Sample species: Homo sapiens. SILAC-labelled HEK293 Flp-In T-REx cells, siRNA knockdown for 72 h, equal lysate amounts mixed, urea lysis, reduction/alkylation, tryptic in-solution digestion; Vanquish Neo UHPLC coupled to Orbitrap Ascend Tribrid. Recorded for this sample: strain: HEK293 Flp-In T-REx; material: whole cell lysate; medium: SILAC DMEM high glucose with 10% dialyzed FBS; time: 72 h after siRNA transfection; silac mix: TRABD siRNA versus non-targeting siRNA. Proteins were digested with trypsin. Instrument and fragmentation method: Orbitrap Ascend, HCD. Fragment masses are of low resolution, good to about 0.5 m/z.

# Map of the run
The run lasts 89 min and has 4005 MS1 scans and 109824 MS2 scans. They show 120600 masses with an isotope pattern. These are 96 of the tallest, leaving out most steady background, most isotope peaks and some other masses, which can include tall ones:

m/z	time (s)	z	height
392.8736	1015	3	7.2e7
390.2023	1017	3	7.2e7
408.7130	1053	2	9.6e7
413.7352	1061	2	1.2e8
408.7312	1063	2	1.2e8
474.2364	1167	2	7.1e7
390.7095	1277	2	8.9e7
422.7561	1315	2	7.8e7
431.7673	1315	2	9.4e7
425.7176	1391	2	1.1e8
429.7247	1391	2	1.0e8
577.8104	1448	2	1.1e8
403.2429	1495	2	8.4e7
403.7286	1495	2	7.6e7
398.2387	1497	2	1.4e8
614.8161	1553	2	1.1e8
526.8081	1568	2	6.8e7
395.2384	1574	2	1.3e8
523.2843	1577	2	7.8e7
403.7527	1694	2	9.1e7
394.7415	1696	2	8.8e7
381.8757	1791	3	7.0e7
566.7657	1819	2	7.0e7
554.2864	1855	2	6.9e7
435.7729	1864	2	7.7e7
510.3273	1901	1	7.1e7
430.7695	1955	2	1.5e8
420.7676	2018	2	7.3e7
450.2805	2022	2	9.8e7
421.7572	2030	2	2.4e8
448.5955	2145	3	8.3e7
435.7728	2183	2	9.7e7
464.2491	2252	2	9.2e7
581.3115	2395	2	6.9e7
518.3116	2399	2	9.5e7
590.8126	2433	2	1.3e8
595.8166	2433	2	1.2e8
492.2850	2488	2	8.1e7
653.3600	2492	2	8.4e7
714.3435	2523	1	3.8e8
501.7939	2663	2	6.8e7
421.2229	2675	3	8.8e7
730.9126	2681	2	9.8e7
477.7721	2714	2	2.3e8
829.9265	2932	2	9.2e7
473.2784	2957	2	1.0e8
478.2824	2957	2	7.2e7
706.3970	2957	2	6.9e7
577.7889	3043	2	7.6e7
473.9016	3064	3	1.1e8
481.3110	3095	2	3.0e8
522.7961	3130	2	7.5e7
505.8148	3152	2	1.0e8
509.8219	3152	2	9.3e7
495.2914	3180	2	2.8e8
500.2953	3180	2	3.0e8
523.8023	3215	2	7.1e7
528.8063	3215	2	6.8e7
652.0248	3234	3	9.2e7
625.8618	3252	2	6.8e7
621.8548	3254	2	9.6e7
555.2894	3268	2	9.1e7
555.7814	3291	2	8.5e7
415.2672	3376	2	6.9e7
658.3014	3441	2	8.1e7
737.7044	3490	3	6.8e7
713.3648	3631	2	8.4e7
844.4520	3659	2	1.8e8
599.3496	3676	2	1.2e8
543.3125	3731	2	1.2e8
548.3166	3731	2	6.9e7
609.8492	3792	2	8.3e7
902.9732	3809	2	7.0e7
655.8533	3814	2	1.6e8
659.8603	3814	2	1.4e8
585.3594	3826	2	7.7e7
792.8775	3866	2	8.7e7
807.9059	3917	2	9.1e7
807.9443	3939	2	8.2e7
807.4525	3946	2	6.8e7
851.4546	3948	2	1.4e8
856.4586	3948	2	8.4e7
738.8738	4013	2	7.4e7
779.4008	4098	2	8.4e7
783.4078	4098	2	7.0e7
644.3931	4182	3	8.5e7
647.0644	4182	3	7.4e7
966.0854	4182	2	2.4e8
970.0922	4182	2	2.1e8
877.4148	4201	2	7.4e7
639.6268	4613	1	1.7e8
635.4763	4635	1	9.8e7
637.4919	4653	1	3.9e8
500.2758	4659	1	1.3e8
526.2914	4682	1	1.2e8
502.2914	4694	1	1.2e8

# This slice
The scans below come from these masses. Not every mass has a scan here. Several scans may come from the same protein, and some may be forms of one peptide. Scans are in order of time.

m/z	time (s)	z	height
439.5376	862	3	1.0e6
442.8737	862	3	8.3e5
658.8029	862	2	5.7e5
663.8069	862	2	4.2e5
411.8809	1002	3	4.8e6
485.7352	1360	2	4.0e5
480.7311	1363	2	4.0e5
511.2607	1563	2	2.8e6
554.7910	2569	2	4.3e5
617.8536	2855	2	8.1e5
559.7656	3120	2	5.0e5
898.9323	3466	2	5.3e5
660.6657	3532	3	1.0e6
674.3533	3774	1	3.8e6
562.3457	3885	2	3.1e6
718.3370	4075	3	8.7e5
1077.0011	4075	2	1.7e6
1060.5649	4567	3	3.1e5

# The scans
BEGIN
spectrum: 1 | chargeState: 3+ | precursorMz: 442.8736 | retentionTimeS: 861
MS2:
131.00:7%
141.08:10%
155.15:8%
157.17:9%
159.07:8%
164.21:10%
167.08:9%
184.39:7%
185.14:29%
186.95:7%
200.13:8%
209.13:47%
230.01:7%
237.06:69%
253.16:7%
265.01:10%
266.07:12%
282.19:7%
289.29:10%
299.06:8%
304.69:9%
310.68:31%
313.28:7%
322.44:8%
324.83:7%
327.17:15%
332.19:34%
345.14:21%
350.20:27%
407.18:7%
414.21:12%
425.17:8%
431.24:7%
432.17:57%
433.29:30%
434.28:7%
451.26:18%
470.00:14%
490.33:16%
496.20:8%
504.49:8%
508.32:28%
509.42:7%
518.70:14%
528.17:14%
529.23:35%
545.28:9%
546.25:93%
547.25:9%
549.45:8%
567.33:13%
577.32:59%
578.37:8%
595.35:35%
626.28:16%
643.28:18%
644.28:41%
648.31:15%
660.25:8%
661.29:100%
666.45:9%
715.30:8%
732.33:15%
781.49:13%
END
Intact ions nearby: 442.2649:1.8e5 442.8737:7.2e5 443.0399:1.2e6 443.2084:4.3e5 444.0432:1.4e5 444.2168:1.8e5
Proposed sequence: HVLTGSADNSC[Carbamidomethyl]R[Label:13C(6)15N(4)] [99%]
Peak assignments: y1 185.14; a2 209.13; b2 237.06; b6-H2O 2+ 289.29; b7-H2O 2+ 324.83; y2-H2O 327.17; b3-H2O 332.19; y2 345.14; b3 350.20; y3-H2O 414.21; y3 432.17; b4 451.26; b5-H2O 490.33; b5 508.32; b5 iso1 509.42; y4-NH3 529.23; y4 546.25; y4 iso1 547.25; b6-H2O 577.32; b6-H2O iso1 578.37; b6 or y11 2+ 595.35; y5-H2O 643.28; y5-NH3 644.28; b7-H2O 648.31; y5 661.29; b7 666.45; y6-NH3 715.30; y6 732.33; b8 781.49

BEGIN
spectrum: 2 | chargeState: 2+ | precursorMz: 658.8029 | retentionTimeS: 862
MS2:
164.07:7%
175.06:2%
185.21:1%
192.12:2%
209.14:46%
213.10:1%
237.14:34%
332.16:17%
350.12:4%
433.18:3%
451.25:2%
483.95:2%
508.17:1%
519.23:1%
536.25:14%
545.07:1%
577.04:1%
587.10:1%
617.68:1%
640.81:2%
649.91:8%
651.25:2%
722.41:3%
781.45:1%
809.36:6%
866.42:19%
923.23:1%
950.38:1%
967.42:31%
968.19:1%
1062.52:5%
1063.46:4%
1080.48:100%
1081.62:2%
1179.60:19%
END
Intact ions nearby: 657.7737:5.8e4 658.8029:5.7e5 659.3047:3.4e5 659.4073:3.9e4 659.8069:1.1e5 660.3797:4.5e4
Compared with scan 1, this peptide measures about 10.01 Da lighter. The peaks in common include scan 1's b2, b3, b4 and b8. Shifted by that mass: that scan's y1 to 175.06, y4 to 536.25, y5 to 651.25, y6 to 722.41.
Proposed sequence: HVLTGSADNSC[Carbamidomethyl]R [99%]
Peak assignments: y1 175.06; a2 209.14; b2 237.14; b3-H2O 332.16; b3 350.12; b4-H2O 433.18; b4 451.25; y4 536.25; precursor-H2O 2+ 649.91; y5 651.25; y6 722.41; b8 781.45; y7 809.36; y8 866.42; y9 967.42; y10-H2O 1062.52; y10 1080.48; y10 iso1 1081.62; y11 1179.60

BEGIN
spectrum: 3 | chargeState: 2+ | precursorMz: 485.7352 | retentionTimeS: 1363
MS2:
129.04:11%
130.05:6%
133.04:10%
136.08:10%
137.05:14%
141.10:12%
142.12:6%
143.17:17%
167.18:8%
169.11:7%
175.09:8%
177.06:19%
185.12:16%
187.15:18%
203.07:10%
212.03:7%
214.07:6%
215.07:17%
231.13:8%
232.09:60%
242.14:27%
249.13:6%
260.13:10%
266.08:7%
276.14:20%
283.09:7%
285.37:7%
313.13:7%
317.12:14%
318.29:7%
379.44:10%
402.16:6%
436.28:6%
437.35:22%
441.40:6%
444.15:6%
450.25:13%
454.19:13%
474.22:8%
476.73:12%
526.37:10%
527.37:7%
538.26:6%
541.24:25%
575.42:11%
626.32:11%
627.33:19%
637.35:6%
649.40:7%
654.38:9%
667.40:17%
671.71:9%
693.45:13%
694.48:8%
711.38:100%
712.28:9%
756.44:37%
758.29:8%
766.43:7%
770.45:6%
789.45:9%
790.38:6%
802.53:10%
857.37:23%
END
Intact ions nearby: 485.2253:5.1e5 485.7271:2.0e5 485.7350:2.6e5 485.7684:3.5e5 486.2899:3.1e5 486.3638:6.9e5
Proposed sequence: C[Carbamidomethyl]VGLSPDGR[Label:13C(6)15N(4)] [99%]
Peak assignments: a1 133.04; y1-H2O 167.18; y1 185.12; a2 232.09; y2 242.14; b2 260.13; b3 317.12; a4 402.16; y4-H2O 436.28; y4 454.19; precursor-H2O 2+ 476.73; y5 541.24; y6-NH3 637.35; y6 654.38; y7 711.38; y7 iso1 712.28

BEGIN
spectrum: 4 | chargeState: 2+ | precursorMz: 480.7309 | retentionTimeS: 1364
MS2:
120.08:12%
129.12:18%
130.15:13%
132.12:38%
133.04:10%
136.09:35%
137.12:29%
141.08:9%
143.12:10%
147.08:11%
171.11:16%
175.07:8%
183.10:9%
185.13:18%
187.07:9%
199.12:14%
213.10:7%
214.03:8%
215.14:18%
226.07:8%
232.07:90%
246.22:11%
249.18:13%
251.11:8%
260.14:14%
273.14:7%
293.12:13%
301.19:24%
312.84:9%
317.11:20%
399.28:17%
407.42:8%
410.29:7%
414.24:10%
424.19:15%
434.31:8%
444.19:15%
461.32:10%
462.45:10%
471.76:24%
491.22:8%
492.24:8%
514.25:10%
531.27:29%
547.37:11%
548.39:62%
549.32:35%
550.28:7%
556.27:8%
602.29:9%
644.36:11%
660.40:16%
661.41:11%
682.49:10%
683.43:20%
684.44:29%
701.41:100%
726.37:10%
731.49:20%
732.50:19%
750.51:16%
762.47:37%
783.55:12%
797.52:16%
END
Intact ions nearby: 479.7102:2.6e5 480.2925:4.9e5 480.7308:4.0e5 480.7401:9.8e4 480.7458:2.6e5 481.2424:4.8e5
Against scan 3, this peptide measures about 10.01 Da lighter. The peaks in common include scan 3's b2 and b3. Shifted by that mass: that scan's y1 to 175.07, y4 to 444.19, y5 to 531.27, y6 to 644.36, y7 to 701.41.
Proposed sequence: C[Carbamidomethyl]VGLSPDGR [99%]
Peak assignments: y1 175.07; y2-NH3 215.14; y2 or a2 232.07; b2 260.14; b3 317.11; y4 444.19; precursor-H2O 2+ 471.76; y5-NH3 514.25; y5 531.27; y6 644.36; y7 701.41

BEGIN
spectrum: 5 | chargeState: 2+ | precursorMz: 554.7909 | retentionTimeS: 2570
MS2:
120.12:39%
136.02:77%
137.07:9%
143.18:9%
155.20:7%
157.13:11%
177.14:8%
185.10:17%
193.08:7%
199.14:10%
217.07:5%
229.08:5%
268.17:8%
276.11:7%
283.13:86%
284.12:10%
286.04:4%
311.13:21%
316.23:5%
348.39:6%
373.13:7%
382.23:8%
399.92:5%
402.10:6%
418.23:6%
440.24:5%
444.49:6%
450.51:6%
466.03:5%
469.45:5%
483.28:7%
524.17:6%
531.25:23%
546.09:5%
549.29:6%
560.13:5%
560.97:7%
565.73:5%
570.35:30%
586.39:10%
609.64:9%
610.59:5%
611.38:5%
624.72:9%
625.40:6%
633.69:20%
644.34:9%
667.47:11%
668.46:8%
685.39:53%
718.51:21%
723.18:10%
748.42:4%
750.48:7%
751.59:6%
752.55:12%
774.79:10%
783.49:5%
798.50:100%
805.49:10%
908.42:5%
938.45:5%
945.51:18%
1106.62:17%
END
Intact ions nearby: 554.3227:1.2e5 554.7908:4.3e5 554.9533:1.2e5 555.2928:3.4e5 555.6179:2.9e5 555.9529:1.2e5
Proposed sequence: YFIDSTNLK[Label:13C(6)15N(2)] [99%]
Peak assignments: F immonium 120.12; y1 155.20; y2 268.17; a2 283.13; b2 311.13; y3 382.23; y7 2+ 399.92; y4 483.28; y5 570.35; y6 685.39; y7 798.50; y8 945.51

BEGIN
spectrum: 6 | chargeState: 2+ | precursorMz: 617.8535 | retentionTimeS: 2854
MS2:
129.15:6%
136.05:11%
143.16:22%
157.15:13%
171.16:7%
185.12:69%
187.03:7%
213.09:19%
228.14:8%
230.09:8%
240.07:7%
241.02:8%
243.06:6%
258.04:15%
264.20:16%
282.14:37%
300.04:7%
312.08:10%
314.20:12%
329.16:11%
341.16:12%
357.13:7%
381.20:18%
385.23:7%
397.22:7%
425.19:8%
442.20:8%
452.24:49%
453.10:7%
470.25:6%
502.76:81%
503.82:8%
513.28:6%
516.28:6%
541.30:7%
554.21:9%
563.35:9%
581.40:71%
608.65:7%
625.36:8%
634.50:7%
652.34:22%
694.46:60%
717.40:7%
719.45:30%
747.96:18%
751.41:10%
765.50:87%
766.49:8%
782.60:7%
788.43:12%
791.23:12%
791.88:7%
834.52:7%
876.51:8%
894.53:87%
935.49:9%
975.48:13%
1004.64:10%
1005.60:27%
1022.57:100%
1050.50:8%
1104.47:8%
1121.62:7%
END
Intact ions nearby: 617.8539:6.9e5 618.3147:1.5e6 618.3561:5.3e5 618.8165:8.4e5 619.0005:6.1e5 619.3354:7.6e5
Proposed sequence: LVQEALEAVPR[Label:13C(6)15N(4)] [99%]
Peak assignments: y1 or a2 185.12; b2 213.09; y2-H2O 264.20; y2 282.14; b3 341.16; y3 381.20; a4 442.20; y4 452.24; b4 470.25; y9-H2O 2+ 502.76; a5 513.28; b5 541.30; y5-H2O 563.35; y5 581.40; y6 694.46; y7 765.50; y8-H2O 876.51; y8 894.53; b9-H2O 935.49; y9-NH3 1005.60; y9 1022.57; b10 1050.50; y10 1121.62

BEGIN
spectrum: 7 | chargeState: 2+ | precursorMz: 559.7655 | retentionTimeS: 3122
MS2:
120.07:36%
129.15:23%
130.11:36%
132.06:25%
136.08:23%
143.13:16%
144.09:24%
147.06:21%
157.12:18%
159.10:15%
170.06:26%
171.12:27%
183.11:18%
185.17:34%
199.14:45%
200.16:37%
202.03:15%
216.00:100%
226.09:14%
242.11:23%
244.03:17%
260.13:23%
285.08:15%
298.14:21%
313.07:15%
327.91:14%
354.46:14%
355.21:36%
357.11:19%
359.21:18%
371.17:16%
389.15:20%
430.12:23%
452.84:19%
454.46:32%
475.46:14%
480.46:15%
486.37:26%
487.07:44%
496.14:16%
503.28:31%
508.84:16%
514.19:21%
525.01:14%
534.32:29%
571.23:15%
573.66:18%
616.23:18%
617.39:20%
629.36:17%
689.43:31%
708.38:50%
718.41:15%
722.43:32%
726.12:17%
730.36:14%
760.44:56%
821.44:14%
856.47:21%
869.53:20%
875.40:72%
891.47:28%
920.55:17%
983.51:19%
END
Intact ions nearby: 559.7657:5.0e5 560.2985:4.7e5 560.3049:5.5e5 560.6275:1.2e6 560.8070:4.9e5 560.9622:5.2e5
Proposed sequence: [Carbamidomethyl]-WDAWNELK [90%]
Peak assignments: y1-H2O 129.15; y1-NH3 130.11; y1 147.06; W immonium 159.10; a1 216.00; y2-H2O 242.11; b1 244.03; y2 260.13; b2 359.21; y3 389.15; b3 430.12; y4 503.28; b4 616.23; y5 689.43; b5 730.36; y6 760.44; y7 875.40

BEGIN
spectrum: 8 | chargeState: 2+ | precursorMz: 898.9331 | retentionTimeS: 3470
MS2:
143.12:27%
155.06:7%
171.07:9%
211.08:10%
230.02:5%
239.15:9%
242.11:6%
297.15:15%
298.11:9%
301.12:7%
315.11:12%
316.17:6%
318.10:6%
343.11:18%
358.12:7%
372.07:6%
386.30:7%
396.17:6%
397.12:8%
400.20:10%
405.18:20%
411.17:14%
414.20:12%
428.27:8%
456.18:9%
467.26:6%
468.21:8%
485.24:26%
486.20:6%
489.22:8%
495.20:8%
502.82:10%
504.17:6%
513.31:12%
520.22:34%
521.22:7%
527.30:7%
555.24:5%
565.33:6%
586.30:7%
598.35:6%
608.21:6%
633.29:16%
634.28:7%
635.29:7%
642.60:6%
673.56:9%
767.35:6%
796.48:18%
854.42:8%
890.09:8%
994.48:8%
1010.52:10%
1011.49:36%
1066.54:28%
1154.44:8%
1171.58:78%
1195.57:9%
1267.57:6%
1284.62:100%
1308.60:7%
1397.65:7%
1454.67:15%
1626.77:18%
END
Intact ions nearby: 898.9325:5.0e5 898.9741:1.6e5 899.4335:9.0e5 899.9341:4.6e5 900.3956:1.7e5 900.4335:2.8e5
Proposed sequence: AVGDGILC[Carbamidomethyl]NTYIDSYK[Label:13C(6)15N(2)] [99%]
Peak assignments: a2 143.12; y1 155.06; b2 171.07; b3-NH3 211.08; y2-NH3 301.12; a4 315.11; y2 318.10; b4 343.11; a5 372.07; b5 400.20; y3 405.18; a6 485.24; b6-H2O 495.20; b6 513.31; y4 520.22; y4 iso1 521.22; y9 2+ 586.30; a7 598.35; b7-H2O 608.21; y5 633.29; y5 iso1 634.28; y6 796.48; y15-H2O 2+ 854.42; precursor-H2O 2+ 890.09; y8-NH3 994.48; y8 1011.49; y9-NH3 1154.44; y9 1171.58; y10-NH3 1267.57; y10 1284.62; y11 1397.65; y12 1454.67; y14 1626.77

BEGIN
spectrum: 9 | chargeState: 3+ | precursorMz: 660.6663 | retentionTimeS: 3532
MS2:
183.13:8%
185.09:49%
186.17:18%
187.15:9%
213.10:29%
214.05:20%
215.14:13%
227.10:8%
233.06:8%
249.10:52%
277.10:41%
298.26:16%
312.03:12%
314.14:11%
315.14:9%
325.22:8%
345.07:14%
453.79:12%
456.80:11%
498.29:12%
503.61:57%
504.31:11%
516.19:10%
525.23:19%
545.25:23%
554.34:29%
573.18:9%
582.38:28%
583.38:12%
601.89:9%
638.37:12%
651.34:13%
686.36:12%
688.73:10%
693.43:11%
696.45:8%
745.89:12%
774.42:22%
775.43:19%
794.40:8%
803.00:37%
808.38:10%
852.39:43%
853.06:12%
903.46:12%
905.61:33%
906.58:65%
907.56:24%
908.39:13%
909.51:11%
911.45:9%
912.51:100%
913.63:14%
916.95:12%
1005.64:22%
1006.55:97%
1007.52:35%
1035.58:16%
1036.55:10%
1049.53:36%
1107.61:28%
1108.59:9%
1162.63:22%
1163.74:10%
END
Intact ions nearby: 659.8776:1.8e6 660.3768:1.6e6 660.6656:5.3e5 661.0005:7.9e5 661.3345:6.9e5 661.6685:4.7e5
Proposed sequence: FEVNNTILHPEIVEC[Carbamidomethyl]R[Label:13C(6)15N(4)] [99%]
Peak assignments: y1 185.09; a2 249.10; b2 277.10; y7 2+ 456.80; y8 2+ 525.23; y10 2+ 638.37; y5 686.36; y12 2+ 745.89; y13 2+ 803.00; y14 2+ 852.39; y7 912.51; y7 iso1 913.63; y15 2+ 916.95; y8 1049.53; y9 1162.63; y9 iso1 1163.74

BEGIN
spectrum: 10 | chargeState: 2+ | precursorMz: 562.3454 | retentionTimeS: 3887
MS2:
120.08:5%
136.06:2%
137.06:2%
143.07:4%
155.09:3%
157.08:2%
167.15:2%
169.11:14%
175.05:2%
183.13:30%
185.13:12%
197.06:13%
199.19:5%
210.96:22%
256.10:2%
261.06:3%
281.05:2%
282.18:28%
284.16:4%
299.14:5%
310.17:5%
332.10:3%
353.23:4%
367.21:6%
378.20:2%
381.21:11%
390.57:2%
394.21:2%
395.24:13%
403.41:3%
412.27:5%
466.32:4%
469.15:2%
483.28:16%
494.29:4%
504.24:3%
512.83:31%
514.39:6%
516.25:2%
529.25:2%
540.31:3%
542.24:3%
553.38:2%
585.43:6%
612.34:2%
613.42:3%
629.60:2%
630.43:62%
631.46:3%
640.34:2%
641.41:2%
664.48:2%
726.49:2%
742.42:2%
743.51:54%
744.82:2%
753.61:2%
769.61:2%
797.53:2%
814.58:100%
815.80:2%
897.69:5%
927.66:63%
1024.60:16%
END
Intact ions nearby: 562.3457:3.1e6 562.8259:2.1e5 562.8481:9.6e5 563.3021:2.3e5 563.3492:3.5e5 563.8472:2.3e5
Proposed sequence: VPLALFALNR[Label:13C(6)15N(4)] [99%]
Peak assignments: F immonium 120.08; y1-H2O 167.15; a2 169.11; y1 185.13; b2 197.06; a3 or y2-NH3 282.18; y2 299.14; b3 310.17; a4 353.23; b4 381.21; y3-H2O 394.21; y3-NH3 395.24; y3 412.27; y4 483.28; b5 494.29; y9 2+ 512.83; y5-H2O 612.34; y5 630.43; y5 iso1 631.46; b6 641.41; y6-NH3 726.49; y6 743.51; y7 814.58; y8 927.66; y9 1024.60

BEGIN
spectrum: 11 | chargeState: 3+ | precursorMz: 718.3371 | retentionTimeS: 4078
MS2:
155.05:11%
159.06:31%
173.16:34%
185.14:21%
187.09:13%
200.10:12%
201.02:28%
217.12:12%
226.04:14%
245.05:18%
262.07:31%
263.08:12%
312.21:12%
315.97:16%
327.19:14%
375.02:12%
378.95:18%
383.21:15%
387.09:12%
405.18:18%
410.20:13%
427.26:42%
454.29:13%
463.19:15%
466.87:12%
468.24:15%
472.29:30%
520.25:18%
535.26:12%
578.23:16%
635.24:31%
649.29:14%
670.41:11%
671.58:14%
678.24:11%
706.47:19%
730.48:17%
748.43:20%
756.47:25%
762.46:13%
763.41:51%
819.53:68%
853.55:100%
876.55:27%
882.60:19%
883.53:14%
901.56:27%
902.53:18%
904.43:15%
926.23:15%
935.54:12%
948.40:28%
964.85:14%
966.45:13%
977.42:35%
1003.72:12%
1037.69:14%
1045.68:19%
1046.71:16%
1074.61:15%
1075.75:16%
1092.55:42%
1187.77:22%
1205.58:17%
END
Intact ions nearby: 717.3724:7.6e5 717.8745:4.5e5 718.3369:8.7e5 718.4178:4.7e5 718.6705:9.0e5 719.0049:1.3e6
Proposed sequence: TAFDEAIAELDTLNEDSYK[Label:13C(6)15N(2)] [99%]
Peak assignments: y1 or b2-H2O 155.05; b2 173.16; y3 405.18; y4 520.25; b6 635.24; y5 649.29; b7-H2O 730.48; b7 748.43; y6 763.41; b8 819.53; y7 876.55; b9 948.40; y8 977.42; y9 1092.55; y10 1205.58

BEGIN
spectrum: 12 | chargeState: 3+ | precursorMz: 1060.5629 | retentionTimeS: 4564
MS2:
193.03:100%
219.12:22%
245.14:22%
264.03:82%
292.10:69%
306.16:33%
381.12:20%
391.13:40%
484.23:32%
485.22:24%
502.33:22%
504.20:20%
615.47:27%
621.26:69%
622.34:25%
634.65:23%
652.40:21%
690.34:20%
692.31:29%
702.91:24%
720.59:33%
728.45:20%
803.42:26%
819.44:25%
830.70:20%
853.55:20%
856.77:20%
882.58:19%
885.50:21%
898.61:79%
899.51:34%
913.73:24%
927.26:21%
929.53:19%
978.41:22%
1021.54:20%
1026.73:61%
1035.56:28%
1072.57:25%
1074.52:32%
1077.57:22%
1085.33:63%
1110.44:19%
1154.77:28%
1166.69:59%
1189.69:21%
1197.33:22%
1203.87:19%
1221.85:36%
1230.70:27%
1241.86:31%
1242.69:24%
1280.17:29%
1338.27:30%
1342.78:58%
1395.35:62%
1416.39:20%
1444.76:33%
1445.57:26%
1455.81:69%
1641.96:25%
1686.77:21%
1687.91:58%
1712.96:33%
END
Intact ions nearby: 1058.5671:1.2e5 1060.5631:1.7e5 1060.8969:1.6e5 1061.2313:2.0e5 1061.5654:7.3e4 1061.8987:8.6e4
Proposed sequence: [Carbamidomethyl]-YAVDDVQYVDEIASVLTSQKPSVLLTLR [60%]
Peak assignments: a1 193.03; a2 264.03; b2 292.10; b3 391.13; y4 502.33; y5 615.47; b5 621.26; b5 iso1 622.34; y18 3+ 652.40; a6 692.31; y13 2+ 728.45; y8 898.61; y8 iso1 899.51; y17 2+ 913.73; y18 2+ 978.41; y9 1026.73; y19 2+ 1035.56; b19 2+ 1077.57; y20 2+ 1085.33; b9 1110.44; y10 1154.77; y21 2+ 1166.69; y22 2+ 1230.70; y11 1241.86; y11 iso1 1242.69; y23 2+ 1280.17; y12 1342.78; y25 2+ 1395.35; y26 2+ 1444.76; y13 1455.81; y15 1641.96; y16 1712.96

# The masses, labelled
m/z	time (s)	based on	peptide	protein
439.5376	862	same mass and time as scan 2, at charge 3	HVLTGSADNSC[Carbamidomethyl]R	EIF3I
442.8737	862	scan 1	HVLTGSADNSC[Carbamidomethyl]R[Label:13C(6)15N(4)]	EIF3I
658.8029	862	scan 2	HVLTGSADNSC[Carbamidomethyl]R	EIF3I
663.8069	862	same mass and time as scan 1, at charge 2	HVLTGSADNSC[Carbamidomethyl]R[Label:13C(6)15N(4)]	EIF3I
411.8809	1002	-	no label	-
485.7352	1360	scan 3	C[Carbamidomethyl]VGLSPDGR[Label:13C(6)15N(4)]	PWP2
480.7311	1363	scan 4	C[Carbamidomethyl]VGLSPDGR	PWP2
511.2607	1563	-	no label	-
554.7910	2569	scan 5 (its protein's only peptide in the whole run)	YFIDSTNLK[Label:13C(6)15N(2)]	ZNF593 (rests on one peptide)
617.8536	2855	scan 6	LVQEALEAVPR[Label:13C(6)15N(4)]	PWP2
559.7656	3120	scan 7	[Carbamidomethyl]-WDAWNELK	DBI
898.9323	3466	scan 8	AVGDGILC[Carbamidomethyl]NTYIDSYK[Label:13C(6)15N(2)]	PDCD4
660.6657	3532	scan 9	FEVNNTILHPEIVEC[Carbamidomethyl]R[Label:13C(6)15N(4)]	PEPD
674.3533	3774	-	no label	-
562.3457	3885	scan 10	VPLALFALNR[Label:13C(6)15N(4)]	PEPD
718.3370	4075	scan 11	TAFDEAIAELDTLNEDSYK[Label:13C(6)15N(2)]	YWHAQ
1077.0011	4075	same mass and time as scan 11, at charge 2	TAFDEAIAELDTLNEDSYK[Label:13C(6)15N(2)]	YWHAQ
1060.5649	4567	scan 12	[Carbamidomethyl]-YAVDDVQYVDEIASVLTSQKPSVLLTLR (uncertain)	PEPD, if the peptide is right

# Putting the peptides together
- Scans 3, 4 and 6: 2 peptides of Periodic tryptophan protein 2 homolog (PWP2, Q15269). These scans cover residues 60-68 and 774-784 of its 919 residues.
- Scans 9 and 10: 2 peptides of Xaa-Pro dipeptidase (PEPD, P12955). These scans cover residues 18-27 and 169-184 of its 493 residues. Scan 12 may belong here too.